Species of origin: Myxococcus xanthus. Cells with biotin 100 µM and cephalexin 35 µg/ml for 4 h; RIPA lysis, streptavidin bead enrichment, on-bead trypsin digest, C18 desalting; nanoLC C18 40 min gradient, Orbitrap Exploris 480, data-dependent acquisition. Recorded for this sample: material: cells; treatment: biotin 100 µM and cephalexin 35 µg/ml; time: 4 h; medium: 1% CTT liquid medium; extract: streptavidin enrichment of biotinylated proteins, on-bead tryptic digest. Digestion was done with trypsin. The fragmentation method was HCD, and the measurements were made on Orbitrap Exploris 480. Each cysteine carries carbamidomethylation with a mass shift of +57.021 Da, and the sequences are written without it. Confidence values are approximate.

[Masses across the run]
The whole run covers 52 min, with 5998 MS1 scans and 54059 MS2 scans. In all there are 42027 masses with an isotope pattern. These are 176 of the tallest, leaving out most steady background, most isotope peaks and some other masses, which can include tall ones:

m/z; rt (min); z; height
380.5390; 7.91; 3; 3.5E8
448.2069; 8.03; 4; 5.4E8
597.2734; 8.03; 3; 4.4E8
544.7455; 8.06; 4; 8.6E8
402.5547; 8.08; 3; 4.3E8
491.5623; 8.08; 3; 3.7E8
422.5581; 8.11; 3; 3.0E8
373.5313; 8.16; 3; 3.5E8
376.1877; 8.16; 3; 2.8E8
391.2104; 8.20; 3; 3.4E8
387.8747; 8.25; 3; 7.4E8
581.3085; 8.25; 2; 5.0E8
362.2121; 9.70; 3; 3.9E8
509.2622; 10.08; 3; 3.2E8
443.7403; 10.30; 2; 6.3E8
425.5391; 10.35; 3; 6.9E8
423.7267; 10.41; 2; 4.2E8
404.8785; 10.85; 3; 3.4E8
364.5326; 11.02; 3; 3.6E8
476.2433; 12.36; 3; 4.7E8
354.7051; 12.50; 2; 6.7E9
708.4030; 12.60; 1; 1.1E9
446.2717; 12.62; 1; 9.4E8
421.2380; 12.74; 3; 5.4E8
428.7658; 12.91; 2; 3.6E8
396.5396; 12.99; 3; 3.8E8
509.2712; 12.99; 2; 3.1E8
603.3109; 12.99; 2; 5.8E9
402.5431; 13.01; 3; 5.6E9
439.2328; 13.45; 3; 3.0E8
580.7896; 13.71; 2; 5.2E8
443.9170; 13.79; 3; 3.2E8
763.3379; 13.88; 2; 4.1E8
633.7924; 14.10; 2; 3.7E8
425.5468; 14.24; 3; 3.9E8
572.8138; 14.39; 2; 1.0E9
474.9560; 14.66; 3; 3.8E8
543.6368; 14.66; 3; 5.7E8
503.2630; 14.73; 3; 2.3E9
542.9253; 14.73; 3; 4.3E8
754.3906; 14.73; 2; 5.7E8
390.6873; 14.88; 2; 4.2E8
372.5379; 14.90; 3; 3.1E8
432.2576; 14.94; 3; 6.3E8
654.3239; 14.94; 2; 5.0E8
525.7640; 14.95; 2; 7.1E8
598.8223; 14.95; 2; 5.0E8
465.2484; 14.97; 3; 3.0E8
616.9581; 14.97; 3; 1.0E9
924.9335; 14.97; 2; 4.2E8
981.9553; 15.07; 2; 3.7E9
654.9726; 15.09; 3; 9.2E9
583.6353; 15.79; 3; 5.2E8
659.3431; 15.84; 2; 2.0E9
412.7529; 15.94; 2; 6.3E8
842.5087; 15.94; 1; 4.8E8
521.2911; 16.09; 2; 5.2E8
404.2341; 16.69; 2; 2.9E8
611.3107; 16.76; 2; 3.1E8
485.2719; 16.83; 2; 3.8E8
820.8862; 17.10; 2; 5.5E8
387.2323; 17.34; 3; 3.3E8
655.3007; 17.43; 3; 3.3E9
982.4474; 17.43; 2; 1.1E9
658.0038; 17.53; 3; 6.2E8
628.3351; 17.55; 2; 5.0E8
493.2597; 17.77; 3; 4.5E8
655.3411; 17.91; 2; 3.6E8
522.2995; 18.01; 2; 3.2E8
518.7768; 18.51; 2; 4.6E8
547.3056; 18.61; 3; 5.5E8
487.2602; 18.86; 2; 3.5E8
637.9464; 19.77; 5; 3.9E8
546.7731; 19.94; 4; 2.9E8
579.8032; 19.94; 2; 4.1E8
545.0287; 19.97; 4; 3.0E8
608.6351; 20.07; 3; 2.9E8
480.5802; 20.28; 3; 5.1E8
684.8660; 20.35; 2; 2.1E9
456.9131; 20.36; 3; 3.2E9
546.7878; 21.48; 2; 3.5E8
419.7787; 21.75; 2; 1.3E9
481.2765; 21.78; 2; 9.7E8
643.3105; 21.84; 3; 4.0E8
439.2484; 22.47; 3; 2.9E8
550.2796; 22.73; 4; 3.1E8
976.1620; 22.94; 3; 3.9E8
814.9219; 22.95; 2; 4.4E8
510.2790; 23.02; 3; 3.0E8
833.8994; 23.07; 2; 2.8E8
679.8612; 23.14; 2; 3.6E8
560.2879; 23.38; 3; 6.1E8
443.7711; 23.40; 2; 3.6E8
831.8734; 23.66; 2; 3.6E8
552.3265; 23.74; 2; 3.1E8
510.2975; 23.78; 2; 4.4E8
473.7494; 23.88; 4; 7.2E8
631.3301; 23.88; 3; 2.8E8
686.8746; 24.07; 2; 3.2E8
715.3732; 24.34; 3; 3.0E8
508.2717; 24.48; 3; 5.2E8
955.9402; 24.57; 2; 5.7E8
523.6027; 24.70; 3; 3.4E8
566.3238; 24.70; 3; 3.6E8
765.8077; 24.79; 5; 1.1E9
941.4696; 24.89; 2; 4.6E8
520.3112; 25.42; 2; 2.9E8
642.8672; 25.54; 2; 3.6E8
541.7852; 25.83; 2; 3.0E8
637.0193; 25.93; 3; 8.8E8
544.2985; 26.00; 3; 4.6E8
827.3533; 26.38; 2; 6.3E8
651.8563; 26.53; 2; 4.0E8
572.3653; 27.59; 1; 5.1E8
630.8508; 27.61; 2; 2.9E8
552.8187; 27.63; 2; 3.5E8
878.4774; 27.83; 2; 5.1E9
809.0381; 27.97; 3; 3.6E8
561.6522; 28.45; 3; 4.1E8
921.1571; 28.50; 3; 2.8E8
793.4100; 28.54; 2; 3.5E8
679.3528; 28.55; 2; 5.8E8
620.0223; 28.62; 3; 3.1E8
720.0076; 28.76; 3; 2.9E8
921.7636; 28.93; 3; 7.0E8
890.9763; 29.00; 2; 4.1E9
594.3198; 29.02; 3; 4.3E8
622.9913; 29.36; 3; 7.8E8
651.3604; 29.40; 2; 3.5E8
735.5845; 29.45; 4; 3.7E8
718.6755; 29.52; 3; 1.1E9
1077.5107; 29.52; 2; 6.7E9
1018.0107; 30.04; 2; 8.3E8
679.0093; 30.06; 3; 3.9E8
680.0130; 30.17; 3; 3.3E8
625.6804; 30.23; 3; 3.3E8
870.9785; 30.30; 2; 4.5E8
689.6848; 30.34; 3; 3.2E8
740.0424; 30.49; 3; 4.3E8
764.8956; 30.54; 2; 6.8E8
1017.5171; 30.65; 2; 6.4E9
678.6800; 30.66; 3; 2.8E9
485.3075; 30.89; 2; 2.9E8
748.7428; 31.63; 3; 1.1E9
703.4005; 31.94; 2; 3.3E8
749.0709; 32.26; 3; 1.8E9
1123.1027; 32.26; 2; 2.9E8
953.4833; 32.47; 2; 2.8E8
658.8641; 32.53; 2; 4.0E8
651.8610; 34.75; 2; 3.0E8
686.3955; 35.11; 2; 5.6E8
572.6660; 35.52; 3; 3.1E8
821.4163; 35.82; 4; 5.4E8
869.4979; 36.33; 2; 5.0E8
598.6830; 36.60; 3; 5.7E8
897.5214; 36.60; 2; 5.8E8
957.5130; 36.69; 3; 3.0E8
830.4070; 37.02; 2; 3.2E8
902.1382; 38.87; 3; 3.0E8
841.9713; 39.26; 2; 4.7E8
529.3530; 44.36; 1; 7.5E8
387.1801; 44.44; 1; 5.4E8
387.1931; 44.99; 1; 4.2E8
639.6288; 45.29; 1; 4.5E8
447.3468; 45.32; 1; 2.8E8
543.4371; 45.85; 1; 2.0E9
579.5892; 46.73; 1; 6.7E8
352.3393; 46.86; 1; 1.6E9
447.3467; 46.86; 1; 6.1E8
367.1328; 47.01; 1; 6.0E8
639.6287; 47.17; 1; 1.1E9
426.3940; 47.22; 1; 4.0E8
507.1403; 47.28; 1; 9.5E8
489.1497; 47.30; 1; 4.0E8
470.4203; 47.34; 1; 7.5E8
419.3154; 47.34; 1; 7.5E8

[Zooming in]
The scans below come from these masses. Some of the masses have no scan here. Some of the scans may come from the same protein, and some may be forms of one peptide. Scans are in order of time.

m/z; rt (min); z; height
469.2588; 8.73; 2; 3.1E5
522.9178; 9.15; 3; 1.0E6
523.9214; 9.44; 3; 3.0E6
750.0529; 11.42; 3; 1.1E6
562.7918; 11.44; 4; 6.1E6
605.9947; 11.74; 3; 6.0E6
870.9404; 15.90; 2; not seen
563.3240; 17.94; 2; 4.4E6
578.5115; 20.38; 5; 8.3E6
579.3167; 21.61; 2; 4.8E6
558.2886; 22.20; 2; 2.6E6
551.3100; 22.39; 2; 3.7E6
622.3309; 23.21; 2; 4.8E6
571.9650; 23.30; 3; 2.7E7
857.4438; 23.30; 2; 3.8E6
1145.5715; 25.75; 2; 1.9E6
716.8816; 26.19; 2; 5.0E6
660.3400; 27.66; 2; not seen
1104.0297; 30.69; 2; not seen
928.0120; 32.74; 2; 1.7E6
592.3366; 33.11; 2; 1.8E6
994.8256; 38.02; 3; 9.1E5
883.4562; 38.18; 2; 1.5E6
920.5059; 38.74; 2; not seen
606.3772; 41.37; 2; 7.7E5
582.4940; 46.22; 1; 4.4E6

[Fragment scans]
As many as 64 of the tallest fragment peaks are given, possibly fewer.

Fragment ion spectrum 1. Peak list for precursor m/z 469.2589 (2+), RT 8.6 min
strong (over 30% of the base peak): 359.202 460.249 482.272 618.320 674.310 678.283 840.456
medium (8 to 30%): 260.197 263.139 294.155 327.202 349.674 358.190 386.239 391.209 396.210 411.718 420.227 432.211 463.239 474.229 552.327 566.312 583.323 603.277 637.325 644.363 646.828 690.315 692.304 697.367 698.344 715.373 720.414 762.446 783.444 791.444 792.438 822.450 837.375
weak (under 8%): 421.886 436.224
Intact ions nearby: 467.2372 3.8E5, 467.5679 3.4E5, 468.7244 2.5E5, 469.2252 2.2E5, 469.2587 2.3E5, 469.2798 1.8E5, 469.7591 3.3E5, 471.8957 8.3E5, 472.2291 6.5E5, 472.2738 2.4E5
Fragment assignments:
482.272: y(4)+
583.323: y(5)+ +T
783.444: y(7)+ +SI
840.456: y(8)+ +G
396.210: b(8)++
822.450: y(8)-H2O+
460.249: precursor-H2O++
Ranked matches:
1. PGSITPHTK [probable]
Protein: Elongation factor Tu 2 (tuf2, Q1D776) (or a close relative)

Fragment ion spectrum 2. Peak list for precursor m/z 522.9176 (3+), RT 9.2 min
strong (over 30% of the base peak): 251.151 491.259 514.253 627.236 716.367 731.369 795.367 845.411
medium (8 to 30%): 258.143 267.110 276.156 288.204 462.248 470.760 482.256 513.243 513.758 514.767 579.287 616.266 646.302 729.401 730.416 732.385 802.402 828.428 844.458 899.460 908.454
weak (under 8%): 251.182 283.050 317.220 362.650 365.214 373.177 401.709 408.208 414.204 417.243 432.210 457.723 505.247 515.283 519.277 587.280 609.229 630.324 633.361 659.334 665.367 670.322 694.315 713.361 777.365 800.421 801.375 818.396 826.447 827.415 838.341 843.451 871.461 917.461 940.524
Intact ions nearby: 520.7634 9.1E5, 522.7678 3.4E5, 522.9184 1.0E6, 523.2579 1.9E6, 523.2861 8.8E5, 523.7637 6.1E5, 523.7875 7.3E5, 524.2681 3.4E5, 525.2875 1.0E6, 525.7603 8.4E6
Fragment assignments:
276.156: y(2)+ +EK
519.277: y(4)+ +KD
729.401: y(6)+ +PI
365.214: y(6)++
843.451: y(7)+ +N
940.524: y(8)+ +P
470.760: y(8)++
267.110: b(2)+ +HE
627.236: b(6)+
362.650: b(7)++ +P
838.341: b(8)+ +N
646.302: b(12)++
258.143: y(2)-H2O+
373.177: y(3)-H2O+
462.248: y(8)-NH3++
609.229: b(6)-H2O+
665.367: int. PNPIKD
Ranked matches:
1. HETSGDPNPIKDEK [probable]
Protein: Lipoprotein (HNV28_19615, A0A7Y4IJQ7)

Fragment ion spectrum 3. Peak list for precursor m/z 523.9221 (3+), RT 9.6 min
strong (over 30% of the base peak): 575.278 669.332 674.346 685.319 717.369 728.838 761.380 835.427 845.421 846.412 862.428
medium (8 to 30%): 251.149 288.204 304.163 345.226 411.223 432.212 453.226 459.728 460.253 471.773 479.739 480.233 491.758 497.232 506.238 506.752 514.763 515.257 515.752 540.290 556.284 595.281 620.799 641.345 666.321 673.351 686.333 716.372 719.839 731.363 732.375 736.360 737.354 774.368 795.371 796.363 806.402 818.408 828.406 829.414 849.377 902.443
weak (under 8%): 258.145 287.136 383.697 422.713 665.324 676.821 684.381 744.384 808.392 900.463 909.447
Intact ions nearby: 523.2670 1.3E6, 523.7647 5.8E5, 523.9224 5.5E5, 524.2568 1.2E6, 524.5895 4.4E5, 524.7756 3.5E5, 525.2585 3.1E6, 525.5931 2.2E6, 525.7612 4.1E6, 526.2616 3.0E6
Fragment assignments:
304.163: y(2)+ +ER
491.758: y(8)++
556.284: y(9)++ +E
620.799: y(10)++ +E
685.319: y(11)++ +E
728.838: y(12)++ +S
287.136: y(2)-NH3+
383.697: y(6)-NH3++
719.839: y(12)-H2O++
Ranked matches:
1. ISEEEAQRPPEER [secure]
Protein: Ribosomal protein S1 family protein (MXAN_3559, Q1D6H1)

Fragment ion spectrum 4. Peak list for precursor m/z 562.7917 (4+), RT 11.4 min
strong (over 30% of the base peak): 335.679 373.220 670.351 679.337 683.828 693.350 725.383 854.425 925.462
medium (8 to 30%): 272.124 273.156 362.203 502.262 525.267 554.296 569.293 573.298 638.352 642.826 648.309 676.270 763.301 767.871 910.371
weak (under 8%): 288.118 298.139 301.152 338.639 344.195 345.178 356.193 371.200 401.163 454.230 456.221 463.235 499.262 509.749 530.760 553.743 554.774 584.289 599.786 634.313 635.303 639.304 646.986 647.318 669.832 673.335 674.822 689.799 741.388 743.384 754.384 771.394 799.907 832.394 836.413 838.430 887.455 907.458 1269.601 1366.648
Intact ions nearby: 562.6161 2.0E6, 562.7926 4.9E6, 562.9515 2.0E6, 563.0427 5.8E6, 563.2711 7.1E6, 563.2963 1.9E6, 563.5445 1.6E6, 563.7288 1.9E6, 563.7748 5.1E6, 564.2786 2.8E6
Fragment assignments:
373.220: y(3)+ +PTR
502.262: y(4)+ +E
573.298: y(5)+ +A
670.351: y(6)+ +P
335.679: y(6)++
741.388: y(7)+ +A
371.200: y(7)++
599.786: y(12)++
646.986: y(18)+++
679.337: y(19)+++ +P
754.384: b(14)++
838.430: b(16)++ +AP
356.193: y(3)-NH3+
288.118: int. SEA
298.139: int. EAP
647.318: y(18)+++ M+1
Ranked matches:
1. LVPPEKEEKPSGSEAPAEPTR [probable]
Protein: Uncharacterized protein (MXAN_3802, Q1D5T9)
Looks chimeric with: AEAESLYQSK, 2+, precursor 563.27. Ions: b(3)+ 272.124, y(3)+ 362.203, b(4)+ 401.163, y(4)+ 525.267, y(5)+ 638.352, y(6)+ 725.383, y(7)+ 854.425, y(8)+ 925.462

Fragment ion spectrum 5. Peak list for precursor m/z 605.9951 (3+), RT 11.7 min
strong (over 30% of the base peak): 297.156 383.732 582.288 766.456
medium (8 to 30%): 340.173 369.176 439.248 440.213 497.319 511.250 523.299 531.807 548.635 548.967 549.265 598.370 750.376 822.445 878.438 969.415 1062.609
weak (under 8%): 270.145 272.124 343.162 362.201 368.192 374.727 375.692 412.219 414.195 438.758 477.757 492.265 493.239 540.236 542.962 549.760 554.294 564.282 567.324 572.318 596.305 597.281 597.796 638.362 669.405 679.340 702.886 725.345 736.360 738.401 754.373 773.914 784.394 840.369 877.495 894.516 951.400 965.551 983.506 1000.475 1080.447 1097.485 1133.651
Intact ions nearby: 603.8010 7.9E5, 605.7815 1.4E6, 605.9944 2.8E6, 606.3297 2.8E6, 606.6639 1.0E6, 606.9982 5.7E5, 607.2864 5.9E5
Fragment assignments:
497.319: y(4)+
598.370: y(5)+ +T
669.405: y(6)+ +A
766.456: y(7)+ +P
383.732: y(7)++
894.516: y(8)+ +Q
965.551: y(9)+ +A
1062.609: y(10)+ +P
531.807: y(10)++
1133.651: y(11)+ +A
567.324: y(11)++
638.362: y(13)++ +AA
702.886: y(14)++ +E
738.401: y(15)++ +A
773.914: y(16)++ +A
822.445: y(17)++ +P
548.635: y(17)+++
270.145: b(3)+ +TAP
412.219: b(5)+ +AA
754.373: b(9)+
374.727: y(7)-H2O++
877.495: y(8)-NH3+
438.758: y(8)-H2O++
439.248: y(8)-NH3++
523.299: y(10)-NH3++
736.360: b(9)-H2O+
272.124: int. AAE
297.156: int. PAQ
343.162: int. AAEA
368.192: int. APAQ
369.176: int. PAAE
440.213: int. PAAEA
511.250: int. PAAEAA
548.967: y(17)+++ M+1
Ranked matches:
1. TAPAAEAAAPAQPATPRPK [secure]
Protein: Ribosomal protein S1 family protein (MXAN_3559, Q1D6H1)

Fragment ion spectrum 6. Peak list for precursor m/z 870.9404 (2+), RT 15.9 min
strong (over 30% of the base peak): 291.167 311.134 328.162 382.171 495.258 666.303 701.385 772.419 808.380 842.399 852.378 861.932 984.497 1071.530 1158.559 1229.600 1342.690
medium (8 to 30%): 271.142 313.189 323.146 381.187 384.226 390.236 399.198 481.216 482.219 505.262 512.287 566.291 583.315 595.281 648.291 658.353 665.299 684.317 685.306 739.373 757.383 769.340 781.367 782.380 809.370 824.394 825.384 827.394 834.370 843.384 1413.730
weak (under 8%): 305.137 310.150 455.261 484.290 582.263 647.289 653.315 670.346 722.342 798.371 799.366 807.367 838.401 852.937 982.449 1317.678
Fragment assignments:
291.167: y(3)+ +SGK
390.236: y(4)+ +V
505.262: y(5)+ +D
701.385: y(7)+ +PV
772.419: y(8)+ +A
984.497: y(10)+ +PD
1071.530: y(11)+ +S
1158.559: y(12)+ +S
1229.600: y(13)+ +A
1342.690: y(14)+ +L
1413.730: y(15)+ +A
328.162: b(3)+ +QAQ
399.198: b(4)+ +A
512.287: b(5)+ +L
583.315: b(6)+ +A
670.346: b(7)+ +S
757.383: b(8)+ +S
310.150: b(3)-H2O+
311.134: b(3)-NH3+
381.187: b(4)-H2O+
382.171: b(4)-NH3+
495.258: b(5)-NH3+
566.291: b(6)-NH3+
653.315: b(7)-NH3+
739.373: b(8)-H2O+
484.290: a(5)+
861.932: precursor-H2O++
271.142: int. AQA
313.189: int. QAL
384.226: int. AQAL
Ranked matches:
1. QAQALASSPDAPVDVSGK [secure]
Protein: Heat shock protein 70 family protein (MXAN_5322, Q1D1K1)

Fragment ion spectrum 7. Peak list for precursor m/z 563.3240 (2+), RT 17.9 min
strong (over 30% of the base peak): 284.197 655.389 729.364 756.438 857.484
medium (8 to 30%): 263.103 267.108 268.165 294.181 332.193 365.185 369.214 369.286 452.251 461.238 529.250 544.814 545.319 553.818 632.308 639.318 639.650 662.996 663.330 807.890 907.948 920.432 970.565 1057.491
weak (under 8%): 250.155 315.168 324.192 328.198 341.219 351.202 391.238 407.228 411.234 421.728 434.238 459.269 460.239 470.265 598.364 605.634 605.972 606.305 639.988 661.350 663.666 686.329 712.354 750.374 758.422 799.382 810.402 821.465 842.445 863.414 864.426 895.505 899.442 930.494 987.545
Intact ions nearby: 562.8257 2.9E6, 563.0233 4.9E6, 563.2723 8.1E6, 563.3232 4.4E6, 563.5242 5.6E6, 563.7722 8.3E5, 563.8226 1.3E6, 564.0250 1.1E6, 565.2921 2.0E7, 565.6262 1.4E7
Fragment assignments:
632.308: y(7)+
729.364: y(8)+ +P
365.185: y(8)++
842.445: y(9)+ +I
421.728: y(9)++
284.197: b(3)+ +LGI
268.165: int. IPG
Ranked matches:
1. LGIIPGGGGTQR [probable]
2. GPLTTPVGGGIR picked at isotope +1 [outside chance]
Protein: Enoyl-CoA hydratase (HNV28_13080, A0A7Y4HFJ1)
Looks chimeric with: DFATSIDKNTVHGSDSLENAK, 4+, precursor 563.02. Ions: b(2)+ 263.103, y(3)+ 332.193, y(4)+ 461.238, y(6)+ 661.350, y(8)+ 863.414, y(9)+ 920.432, y(10)+ 1057.491

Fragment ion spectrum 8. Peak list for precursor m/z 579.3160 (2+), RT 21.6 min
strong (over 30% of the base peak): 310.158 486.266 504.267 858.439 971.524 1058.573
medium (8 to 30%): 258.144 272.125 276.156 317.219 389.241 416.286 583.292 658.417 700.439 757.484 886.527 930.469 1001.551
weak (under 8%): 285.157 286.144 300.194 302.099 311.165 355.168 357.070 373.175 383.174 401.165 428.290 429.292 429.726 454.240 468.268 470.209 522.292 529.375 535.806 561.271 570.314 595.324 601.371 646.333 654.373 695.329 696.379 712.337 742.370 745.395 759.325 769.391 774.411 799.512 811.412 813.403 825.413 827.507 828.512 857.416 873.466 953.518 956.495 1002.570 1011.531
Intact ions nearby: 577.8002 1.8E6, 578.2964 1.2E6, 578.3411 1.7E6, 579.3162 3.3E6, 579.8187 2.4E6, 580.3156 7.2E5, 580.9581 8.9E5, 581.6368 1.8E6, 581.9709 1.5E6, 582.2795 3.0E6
Fragment assignments:
276.156: y(2)+ +EK
389.241: y(3)+ +I
504.267: y(4)+ +D
858.439: y(5)+ +K(+226.08)
429.726: y(5)++
971.524: y(6)+ +L
486.266: y(6)++
535.806: y(7)++ +V
300.194: b(3)+ +SVL
654.373: b(4)+ +K(+226.08)
769.391: b(5)+ +D
1011.531: b(7)+ +IE
258.144: y(2)-H2O+
953.518: y(6)-H2O+
570.314: precursor-H2O++
468.268: int. LK(+226.08)
470.209: int. K(+226.08)D
583.292: int. LK(+226.08)D
696.379: int. LK(+226.08)DI
712.337: int. K(+226.08)DIE
Ranked matches:
1. SVLK(+226.08)DIEK [probable]
Protein: Ribosome-recycling factor (frr, Q1D1I2)

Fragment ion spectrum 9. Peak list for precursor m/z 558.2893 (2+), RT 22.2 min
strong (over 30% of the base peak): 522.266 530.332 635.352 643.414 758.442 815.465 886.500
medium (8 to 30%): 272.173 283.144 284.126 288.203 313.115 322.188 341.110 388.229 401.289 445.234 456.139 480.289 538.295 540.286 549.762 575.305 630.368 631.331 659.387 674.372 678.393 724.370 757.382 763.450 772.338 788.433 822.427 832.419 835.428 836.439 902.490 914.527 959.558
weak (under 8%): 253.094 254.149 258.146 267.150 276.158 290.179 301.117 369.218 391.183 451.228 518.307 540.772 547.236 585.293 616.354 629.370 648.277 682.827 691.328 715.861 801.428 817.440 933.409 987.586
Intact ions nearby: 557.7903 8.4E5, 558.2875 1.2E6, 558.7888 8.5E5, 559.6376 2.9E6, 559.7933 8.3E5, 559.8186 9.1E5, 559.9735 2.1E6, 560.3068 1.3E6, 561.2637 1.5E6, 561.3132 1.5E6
Fragment assignments:
288.203: y(2)+ +LR
401.289: y(3)+ +L
530.332: y(4)+ +E
643.414: y(5)+ +L
758.442: y(6)+ +D
815.465: y(7)+ +G
886.500: y(8)+ +A
301.117: b(3)+ +DNA
341.110: b(4)-NH3+
456.139: b(5)-NH3+
Ranked matches:
1. DNAGDLELLR [secure]
Protein: Heat shock protein 70 family protein (MXAN_5322, Q1D1K1)

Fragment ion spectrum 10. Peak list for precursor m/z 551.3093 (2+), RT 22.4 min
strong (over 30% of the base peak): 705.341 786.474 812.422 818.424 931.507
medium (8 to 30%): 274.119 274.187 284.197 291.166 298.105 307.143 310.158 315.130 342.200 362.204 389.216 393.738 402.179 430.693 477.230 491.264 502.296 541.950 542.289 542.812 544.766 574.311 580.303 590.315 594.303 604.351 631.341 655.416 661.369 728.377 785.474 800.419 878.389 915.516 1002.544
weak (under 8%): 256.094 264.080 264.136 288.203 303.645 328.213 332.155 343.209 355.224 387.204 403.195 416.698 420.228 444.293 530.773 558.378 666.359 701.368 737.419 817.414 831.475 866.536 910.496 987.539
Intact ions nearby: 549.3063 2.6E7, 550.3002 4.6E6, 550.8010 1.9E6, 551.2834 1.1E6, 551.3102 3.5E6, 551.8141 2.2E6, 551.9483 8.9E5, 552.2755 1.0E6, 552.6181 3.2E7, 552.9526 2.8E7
Fragment assignments:
291.166: y(3)+ +SGK
362.204: y(4)+ +A
477.230: y(5)+ +D
590.315: y(6)+ +I
705.341: y(7)+ +D
818.424: y(8)+ +L
931.507: y(9)+ +I
1002.544: y(10)+ +A
284.197: b(3)+ +VAI
800.419: y(8)-H2O+
342.200: int. ILD
Ranked matches:
1. VAILDIDASGK [secure]
Protein: Ribosomal protein S1 family protein (MXAN_3559, Q1D6H1)

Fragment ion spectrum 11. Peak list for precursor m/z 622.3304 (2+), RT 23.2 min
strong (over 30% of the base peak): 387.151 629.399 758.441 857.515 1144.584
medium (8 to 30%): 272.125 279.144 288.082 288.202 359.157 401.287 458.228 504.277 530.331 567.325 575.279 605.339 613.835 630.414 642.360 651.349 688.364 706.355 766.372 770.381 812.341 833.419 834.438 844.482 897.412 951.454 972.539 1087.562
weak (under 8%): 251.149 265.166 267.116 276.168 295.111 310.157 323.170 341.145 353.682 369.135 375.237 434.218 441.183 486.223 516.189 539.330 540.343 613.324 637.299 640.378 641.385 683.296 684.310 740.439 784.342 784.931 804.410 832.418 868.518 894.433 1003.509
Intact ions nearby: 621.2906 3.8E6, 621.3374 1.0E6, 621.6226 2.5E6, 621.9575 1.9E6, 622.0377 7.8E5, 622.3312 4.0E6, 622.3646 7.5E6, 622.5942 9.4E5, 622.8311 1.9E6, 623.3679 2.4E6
Fragment assignments:
288.202: y(2)+ +LR
401.287: y(3)+ +I
530.331: y(4)+ +E
629.399: y(5)+ +V
758.441: y(6)+ +E
857.515: y(7)+ +V
972.539: y(8)+ +D
1087.562: y(9)+ +D
1144.584: y(10)+ +G
272.125: b(3)+ +VGD
387.151: b(4)+ +D
486.223: b(5)+ +V
740.439: y(6)-H2O+
359.157: a(4)+
458.228: a(5)+
613.324: precursor-H2O++
288.082: int. GDD
Ranked matches:
1. VGDDVEVEILR [secure]
Protein: Ribosomal protein S1 family protein (MXAN_3559, Q1D6H1)
Looks chimeric with: SDHTLEEVGQDFEVTR, 3+, precursor 621.29. Ions: y(2)+ 276.168, y(3)+ 375.237, y(4)+ 504.277, y(5)+ 651.349, b(6)+ 683.296, y(6)+ 766.372, b(7)+ 812.341, y(7)+ 894.433, y(8)+ 951.454

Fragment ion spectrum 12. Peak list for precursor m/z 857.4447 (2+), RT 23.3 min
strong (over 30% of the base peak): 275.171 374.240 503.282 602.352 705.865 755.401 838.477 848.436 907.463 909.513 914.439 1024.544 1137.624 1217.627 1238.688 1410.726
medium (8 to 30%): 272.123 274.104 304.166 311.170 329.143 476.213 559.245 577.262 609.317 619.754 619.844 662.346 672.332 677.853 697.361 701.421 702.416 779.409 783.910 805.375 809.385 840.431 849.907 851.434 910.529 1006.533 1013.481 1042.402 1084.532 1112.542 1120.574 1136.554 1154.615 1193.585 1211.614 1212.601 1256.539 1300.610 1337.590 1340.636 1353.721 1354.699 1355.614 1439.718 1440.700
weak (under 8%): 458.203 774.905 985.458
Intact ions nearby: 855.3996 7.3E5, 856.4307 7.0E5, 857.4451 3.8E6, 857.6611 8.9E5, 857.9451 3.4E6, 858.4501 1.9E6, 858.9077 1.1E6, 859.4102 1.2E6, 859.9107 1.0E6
Fragment assignments:
275.171: y(3)+ +GAK
374.240: y(4)+ +V
503.282: y(5)+ +E
602.352: y(6)+ +V
701.421: y(7)+ +V
838.477: y(8)+ +H
909.513: y(9)+ +A
1024.544: y(10)+ +D
1137.624: y(11)+ +I
1238.688: y(12)+ +T
619.844: y(12)++
1353.721: y(13)+ +D
1410.726: y(14)+ +G
705.865: y(14)++
755.401: y(15)++ +V
783.910: y(16)++ +G
304.166: b(3)+ +FGV
476.213: b(5)+ +GD
577.262: b(6)+ +T
805.375: b(8)+ +ID
1013.481: b(10)+ +AH
1112.542: b(11)+ +V
1211.614: b(12)+ +V
1340.636: b(13)+ +E
1439.718: b(14)+ +V
1006.533: y(10)-H2O+
697.361: y(14)-NH3++
774.905: y(16)-H2O++
458.203: b(5)-H2O+
559.245: b(6)-H2O+
672.332: b(7)-H2O+
1193.585: b(12)-H2O+
848.436: precursor-H2O++
272.123: int. VGD
274.104: int. GDT
329.143: int. GVGD
Ranked matches:
1. FGVGDTIDAHVVEVGAK [secure]
Protein: Ribosomal protein S1 family protein (MXAN_3559, Q1D6H1)
Looks chimeric with: GTGMNHDGASGGLTVPNVGAQEALYR, 3+, precursor 858.08. Ions: y(6)+ 779.409, y(8)+ 907.463, b(12)+ 1042.402, y(10)+ 1120.574, y(11)+ 1217.627, b(14)+ 1256.539

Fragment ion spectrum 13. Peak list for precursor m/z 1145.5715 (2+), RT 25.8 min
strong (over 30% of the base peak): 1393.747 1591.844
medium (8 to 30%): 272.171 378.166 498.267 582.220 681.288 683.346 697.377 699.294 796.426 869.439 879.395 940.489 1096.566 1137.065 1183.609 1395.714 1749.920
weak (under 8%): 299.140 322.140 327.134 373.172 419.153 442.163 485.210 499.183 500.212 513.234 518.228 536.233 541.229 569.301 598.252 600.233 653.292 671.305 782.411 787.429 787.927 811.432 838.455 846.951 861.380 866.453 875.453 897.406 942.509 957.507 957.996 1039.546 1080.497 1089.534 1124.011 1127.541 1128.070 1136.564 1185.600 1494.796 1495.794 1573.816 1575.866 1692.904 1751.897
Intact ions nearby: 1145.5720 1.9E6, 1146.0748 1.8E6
Fragment assignments:
272.171: y(2)+ +PR
498.267: y(4)+ +PE
569.301: y(5)+ +A
683.346: y(6)+ +N
782.411: y(7)+ +V
869.439: y(8)+ +S
940.489: y(9)+ +A
1039.546: y(10)+ +V
1096.566: y(11)+ +G
1183.609: y(12)+ +S
1393.747: y(14)+ +PL
697.377: y(14)++
1494.796: y(15)+ +T
1591.844: y(16)+ +P
796.426: y(16)++
1692.904: y(17)+ +T
846.951: y(17)++
1749.920: y(18)+ +G
875.453: y(18)++
378.166: b(3)+ +VDY
541.229: b(4)+ +Y
598.252: b(5)+ +G
699.294: b(6)+ +T
897.406: b(8)+ +PT
1573.816: y(16)-H2O+
787.429: y(16)-H2O++
787.927: y(16)-NH3++
866.453: y(18)-H2O++
681.288: b(6)-H2O+
879.395: b(8)-H2O+
1089.534: b(10)-H2O+
513.234: a(4)+
671.305: a(6)+
1136.564: precursor-H2O++
1137.065: precursor-NH3++
299.140: int. YY-CO
322.140: int. YGT
327.134: int. YY
442.163: int. DYY
499.183: int. DYYG
1495.794: y(15)+ M+1
Ranked matches:
1. VDYYGTPTPLSGVASVNAPEPR [secure]
Protein: Ribosome-recycling factor (frr, Q1D1I2)

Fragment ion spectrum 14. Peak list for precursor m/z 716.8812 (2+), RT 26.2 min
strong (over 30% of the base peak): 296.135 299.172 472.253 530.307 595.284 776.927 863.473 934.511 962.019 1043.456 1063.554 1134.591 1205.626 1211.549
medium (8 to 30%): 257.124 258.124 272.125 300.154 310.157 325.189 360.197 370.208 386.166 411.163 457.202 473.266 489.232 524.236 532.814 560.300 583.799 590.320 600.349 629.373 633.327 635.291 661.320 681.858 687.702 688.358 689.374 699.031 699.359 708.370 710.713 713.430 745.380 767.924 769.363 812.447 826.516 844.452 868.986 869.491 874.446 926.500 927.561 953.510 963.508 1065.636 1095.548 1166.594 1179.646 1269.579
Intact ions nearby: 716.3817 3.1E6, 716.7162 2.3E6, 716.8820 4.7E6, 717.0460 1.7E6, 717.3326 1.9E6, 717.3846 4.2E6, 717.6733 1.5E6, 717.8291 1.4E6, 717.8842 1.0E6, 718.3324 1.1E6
Fragment assignments:
360.197: y(3)+ +ANR
530.307: y(5)+ +GL
629.373: y(6)+ +V
863.473: y(8)+ +FS
934.511: y(9)+ +A
1063.554: y(10)+ +E
1134.591: y(11)+ +A
1205.626: y(12)+ +A
299.172: b(3)+ +INA
370.208: b(4)+ +A
708.370: precursor-NH3++
257.124: int. NAA
272.125: int. AAE
386.166: int. NAAE
Ranked matches:
1. INAAEAFSVGLANR [secure]
Protein: Enoyl-CoA hydratase (HNV28_13080, A0A7Y4HFJ1)
Looks chimeric with: SHADLAPYIDHTLLKPEAR, 3+, precursor 716.38. Ions: b(3)+ 296.135, b(4)+ 411.163, y(4)+ 472.253, b(6)+ 595.284, y(5)+ 600.349, y(6)+ 713.430, y(7)+ 826.516, y(8)+ 927.561, y(10)+ 1179.646

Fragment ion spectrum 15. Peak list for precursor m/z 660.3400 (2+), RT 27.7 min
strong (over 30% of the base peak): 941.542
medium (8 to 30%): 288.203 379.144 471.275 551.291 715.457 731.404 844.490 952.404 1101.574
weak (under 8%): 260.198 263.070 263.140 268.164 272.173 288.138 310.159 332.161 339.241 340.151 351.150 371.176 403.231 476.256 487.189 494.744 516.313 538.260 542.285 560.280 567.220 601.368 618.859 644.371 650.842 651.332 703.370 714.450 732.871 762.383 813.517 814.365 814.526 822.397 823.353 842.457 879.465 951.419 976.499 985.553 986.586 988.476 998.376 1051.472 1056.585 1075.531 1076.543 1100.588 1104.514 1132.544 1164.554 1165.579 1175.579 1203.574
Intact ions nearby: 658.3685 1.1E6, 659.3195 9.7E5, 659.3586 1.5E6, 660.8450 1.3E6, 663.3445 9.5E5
Fragment assignments:
288.203: y(2)+ +LR
403.231: y(3)+ +D
516.313: y(4)+ +L
644.371: y(5)+ +Q
731.404: y(6)+ +S
844.490: y(7)+ +I
941.542: y(8)+ +P
471.275: y(8)++
1101.574: y(9)+ +C
551.291: y(9)++
379.144: b(3)+ +AFC
542.285: y(9)-H2O++
351.150: a(3)+
651.332: precursor-H2O++
371.176: int. CPI
Ranked matches:
1. AFCPISQLDLR [secure]
Protein: Ribosomal protein S1 family protein (MXAN_3559, Q1D6H1)

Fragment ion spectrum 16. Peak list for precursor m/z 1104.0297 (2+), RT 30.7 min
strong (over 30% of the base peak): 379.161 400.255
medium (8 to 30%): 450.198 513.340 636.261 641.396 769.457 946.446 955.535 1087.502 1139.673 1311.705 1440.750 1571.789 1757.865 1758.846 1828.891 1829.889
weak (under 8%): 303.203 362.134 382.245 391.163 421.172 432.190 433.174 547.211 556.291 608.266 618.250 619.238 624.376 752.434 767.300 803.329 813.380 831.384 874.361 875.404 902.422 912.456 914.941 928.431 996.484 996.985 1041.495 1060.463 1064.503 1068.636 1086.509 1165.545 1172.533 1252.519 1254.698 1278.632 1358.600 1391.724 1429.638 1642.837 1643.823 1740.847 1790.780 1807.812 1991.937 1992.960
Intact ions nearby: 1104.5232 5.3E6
Fragment assignments: no assignments
Ranked matches: no reliable match
Several fragments fit a peptide of similar m/z: SQYANAMEGDALWQQLPVGK, 2+, precursor 1103.53. Ions: y(3)+ 303.203, b(3)+ 379.161, y(4)+ 400.255, b(4)+ 450.198, y(5)+ 513.340, y(6)+ 641.396, y(7)+ 769.457, y(8)+ 955.535, y(12)+ 1311.705, y(13)+ 1440.750, y(14)+ 1571.789

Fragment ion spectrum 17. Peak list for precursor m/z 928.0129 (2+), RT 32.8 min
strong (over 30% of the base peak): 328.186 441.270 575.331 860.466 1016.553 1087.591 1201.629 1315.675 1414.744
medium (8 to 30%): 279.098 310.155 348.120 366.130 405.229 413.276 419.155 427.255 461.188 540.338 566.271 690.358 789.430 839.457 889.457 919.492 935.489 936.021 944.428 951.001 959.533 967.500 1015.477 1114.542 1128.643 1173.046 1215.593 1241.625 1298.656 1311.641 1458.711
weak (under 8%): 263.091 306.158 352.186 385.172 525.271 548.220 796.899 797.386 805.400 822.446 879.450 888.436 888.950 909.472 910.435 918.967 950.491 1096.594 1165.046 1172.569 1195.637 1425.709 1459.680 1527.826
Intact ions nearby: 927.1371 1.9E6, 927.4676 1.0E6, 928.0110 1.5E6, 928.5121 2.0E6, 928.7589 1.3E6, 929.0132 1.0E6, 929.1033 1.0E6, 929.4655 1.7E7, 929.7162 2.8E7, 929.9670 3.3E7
Fragment assignments:
306.158: y(2)+ +MR
405.229: y(3)+ +V
575.331: y(5)+ +GL
690.358: y(6)+ +D
789.430: y(7)+ +V
860.466: y(8)+ +A
959.533: y(9)+ +V
1016.553: y(10)+ +G
1087.591: y(11)+ +A
1201.629: y(12)+ +N
1315.675: y(13)+ +N
1414.744: y(14)+ +V
1527.826: y(15)+ +L
328.186: b(3)+ +LDV
441.270: b(4)+ +L
540.338: b(5)+ +V
839.457: b(8)+ +NNA
1298.656: y(13)-NH3+
879.450: b(9)-NH3+
413.276: a(4)+
919.492: precursor-NH3++
427.255: int. DVLV
Ranked matches:
1. LDVLVNNAGVAVDGLVMR [secure]
Protein: 3-oxoacyl-[acyl-carrier-protein] reductase (BHS09_23625, A0AAE6G2J4)

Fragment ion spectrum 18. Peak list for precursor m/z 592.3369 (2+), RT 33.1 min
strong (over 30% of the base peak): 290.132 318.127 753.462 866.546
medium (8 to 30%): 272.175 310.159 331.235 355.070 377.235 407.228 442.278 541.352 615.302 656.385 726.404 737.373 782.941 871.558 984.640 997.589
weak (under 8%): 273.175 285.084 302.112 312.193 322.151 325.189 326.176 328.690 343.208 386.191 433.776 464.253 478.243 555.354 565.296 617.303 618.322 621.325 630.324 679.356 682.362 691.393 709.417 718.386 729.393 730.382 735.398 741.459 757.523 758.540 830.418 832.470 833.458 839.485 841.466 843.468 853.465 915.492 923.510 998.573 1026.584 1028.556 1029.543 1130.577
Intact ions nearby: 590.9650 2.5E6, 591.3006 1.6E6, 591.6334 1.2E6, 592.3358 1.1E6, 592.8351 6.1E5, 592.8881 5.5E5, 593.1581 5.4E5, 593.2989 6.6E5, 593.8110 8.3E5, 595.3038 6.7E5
Fragment assignments:
272.175: y(2)+ +PR
343.208: y(3)+ +A
442.278: y(4)+ +V
753.462: y(7)+ +PTL
377.235: y(7)++
866.546: y(8)+ +L
433.776: y(8)++
997.589: y(9)+ +M
318.127: b(2)+ +WM
841.466: b(7)+
290.132: a(2)+
Ranked matches:
1. WMLPTLVAPR [secure]
Protein: von Willebrand factor type A domain protein (MXAN_0776, Q1DE81)
Looks chimeric with: TPLNSLLILAK, 2+, precursor 591.88. Ions: b(3)+ 312.193, y(3)+ 331.235, y(7)+ 757.523, y(8)+ 871.558, y(9)+ 984.640

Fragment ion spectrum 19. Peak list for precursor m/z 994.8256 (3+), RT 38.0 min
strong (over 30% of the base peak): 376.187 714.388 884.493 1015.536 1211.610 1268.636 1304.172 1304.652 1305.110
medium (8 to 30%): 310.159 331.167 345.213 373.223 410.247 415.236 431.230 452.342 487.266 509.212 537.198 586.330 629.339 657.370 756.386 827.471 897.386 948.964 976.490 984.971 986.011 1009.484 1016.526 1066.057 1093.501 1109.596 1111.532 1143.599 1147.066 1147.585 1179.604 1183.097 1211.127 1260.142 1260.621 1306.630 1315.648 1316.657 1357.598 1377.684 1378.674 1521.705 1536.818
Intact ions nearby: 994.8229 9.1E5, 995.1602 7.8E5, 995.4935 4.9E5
Fragment assignments: no assignments
Ranked matches: not identified

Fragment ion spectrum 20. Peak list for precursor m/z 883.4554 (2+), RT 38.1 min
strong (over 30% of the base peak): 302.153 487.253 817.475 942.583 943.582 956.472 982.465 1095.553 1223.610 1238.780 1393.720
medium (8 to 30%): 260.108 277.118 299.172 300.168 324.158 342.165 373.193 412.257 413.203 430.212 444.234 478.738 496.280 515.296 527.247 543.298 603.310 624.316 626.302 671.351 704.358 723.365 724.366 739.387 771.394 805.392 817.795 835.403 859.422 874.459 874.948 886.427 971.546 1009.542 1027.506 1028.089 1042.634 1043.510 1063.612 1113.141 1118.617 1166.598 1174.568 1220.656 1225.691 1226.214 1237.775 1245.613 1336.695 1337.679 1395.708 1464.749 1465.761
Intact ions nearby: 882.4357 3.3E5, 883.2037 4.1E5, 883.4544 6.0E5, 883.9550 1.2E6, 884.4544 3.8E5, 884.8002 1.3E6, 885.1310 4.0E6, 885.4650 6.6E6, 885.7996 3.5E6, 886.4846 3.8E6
Fragment assignments:
603.310: y(5)+
704.358: y(6)+ +T
835.403: y(7)+ +M
982.465: y(8)+ +F
1095.553: y(9)+ +L
1166.598: y(10)+ +A
1223.610: y(11)+ +G
1336.695: y(12)+ +L
1393.720: y(13)+ +G
1464.749: y(14)+ +A
302.153: b(3)+ +MAV
373.193: b(4)+ +A
430.212: b(5)+ +G
543.298: b(6)+ +L
671.351: b(8)+ +GA
724.366: y(14)-NH3++
874.459: precursor-H2O++
874.948: precursor-NH3++
299.172: int. AVAG
1465.761: y(14)+ M+1
Ranked matches:
1. MAVAGLGALFMTEEGIR [secure]
Protein: Uncharacterized protein (MXAN_3802, Q1D5T9)

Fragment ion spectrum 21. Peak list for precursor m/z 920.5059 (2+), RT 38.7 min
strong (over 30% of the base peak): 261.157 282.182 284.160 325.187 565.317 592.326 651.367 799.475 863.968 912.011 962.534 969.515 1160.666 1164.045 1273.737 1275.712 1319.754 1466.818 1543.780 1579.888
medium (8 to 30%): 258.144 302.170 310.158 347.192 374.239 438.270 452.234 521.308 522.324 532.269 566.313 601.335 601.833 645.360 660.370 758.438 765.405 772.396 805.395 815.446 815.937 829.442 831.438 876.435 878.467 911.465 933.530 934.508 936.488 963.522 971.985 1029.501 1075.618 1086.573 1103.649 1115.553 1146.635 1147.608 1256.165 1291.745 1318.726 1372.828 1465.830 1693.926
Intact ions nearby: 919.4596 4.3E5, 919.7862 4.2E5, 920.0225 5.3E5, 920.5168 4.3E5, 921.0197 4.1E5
Fragment assignments:
347.192: y(3)+ +AEK
532.269: y(5)+ +GQ
645.360: y(6)+ +L
758.438: y(7)+ +I
962.534: y(9)+ +GF
1075.618: y(10)+ +L
1146.635: y(11)+ +A
1275.712: y(12)+ +E
815.446: y(13)++ +K(+226.08)
863.968: y(14)++ +P
565.317: b(3)+ +LPK(+226.08)
765.405: b(5)+ +EA
878.467: b(6)+ +L
1693.926: b(14)+
258.144: y(2)-H2O+
Ranked matches:
1. LPK(+226.08)EALGFILGQAEK [probable]
Protein: Uncharacterized protein (MXAN_3802, Q1D5T9)

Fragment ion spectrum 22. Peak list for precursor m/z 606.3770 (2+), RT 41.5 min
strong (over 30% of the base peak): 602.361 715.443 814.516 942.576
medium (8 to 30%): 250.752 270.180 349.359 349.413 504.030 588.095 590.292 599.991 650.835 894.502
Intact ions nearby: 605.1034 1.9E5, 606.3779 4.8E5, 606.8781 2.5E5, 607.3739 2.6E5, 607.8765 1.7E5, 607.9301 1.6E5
Fragment assignments:
602.361: y(5)+
715.443: y(6)+ +L
814.516: y(7)+ +V
942.576: y(8)+ +Q
270.180: b(3)+ +GLV
Ranked matches:
1. GLVQVLTNLVR [probable]
Protein: histidine kinase (MXAN_6223, Q1CZ19)

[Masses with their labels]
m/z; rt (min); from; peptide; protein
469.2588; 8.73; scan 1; PGSITPHTK; tuf2 (or a close relative)
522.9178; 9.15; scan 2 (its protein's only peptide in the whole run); HETSGDPNPIKDEK; Lipoprotein (A0A7Y4IJQ7) (rests on one peptide)
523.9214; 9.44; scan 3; ISEEEAQRPPEER; Ribosomal protein S1 family protein (Q1D6H1)
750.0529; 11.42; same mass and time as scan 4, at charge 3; LVPPEKEEKPSGSEAPAEPTR; Uncharacterized protein (Q1D5T9)
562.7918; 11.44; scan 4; LVPPEKEEKPSGSEAPAEPTR; Uncharacterized protein (Q1D5T9)
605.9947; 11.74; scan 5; TAPAAEAAAPAQPATPRPK; Ribosomal protein S1 family protein (Q1D6H1)
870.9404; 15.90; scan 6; QAQALASSPDAPVDVSGK; Heat shock protein 70 family protein (Q1D1K1)
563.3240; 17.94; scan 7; LGIIPGGGGTQR; Enoyl-CoA hydratase (A0A7Y4HFJ1)
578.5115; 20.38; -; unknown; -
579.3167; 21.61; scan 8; SVLK(+226.08)DIEK; frr
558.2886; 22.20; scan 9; DNAGDLELLR; Heat shock protein 70 family protein (Q1D1K1)
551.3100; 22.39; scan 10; VAILDIDASGK; Ribosomal protein S1 family protein (Q1D6H1)
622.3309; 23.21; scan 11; VGDDVEVEILR; Ribosomal protein S1 family protein (Q1D6H1)
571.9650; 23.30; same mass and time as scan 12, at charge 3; FGVGDTIDAHVVEVGAK; Ribosomal protein S1 family protein (Q1D6H1)
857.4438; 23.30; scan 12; FGVGDTIDAHVVEVGAK; Ribosomal protein S1 family protein (Q1D6H1)
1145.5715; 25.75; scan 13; VDYYGTPTPLSGVASVNAPEPR; frr
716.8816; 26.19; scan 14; INAAEAFSVGLANR; Enoyl-CoA hydratase (A0A7Y4HFJ1)
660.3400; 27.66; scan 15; AFCPISQLDLR; Ribosomal protein S1 family protein (Q1D6H1)
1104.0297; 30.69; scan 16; unknown; -
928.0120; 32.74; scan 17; LDVLVNNAGVAVDGLVMR; 3-oxoacyl-[acyl-carrier-protein] reductase (A0AAE6G2J4)
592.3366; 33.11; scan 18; WMLPTLVAPR; von Willebrand factor type A domain protein (Q1DE81)
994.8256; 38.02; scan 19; unknown; -
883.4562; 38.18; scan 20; MAVAGLGALFMTEEGIR; Uncharacterized protein (Q1D5T9)
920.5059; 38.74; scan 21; LPK(+226.08)EALGFILGQAEK; Uncharacterized protein (Q1D5T9)
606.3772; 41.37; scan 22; GLVQVLTNLVR; histidine kinase (Q1CZ19)
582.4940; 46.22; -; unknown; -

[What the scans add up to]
- Scans 3, 5, 10, 11, 12 and 15: 6 peptides of Ribosomal protein S1 family protein (MXAN_3559, Q1D6H1). These scans cover residues 118-134, 183-193, 289-299, 408-439 and 492-502 of its 548 residues.
- Scans 4, 20 and 21: 3 peptides of Uncharacterized protein (MXAN_3802, Q1D5T9). These scans cover residues 41-57, 65-79 and 122-142 of its 169 residues.
- Scans 6 and 9: 2 peptides of Heat shock protein 70 family protein (MXAN_5322, Q1D1K1). These scans cover residues 242-251 and 387-404 of its 620 residues.
- Scans 7 and 14: 2 peptides of Enoyl-CoA hydratase (HNV28_13080, A0A7Y4HFJ1). These scans cover residues 135-146 and 166-179 of its 258 residues.
- Scans 8 and 13: 2 peptides of Ribosome-recycling factor (frr, Q1D1I2). These scans cover residues 42-63 and 73-80 of its 185 residues.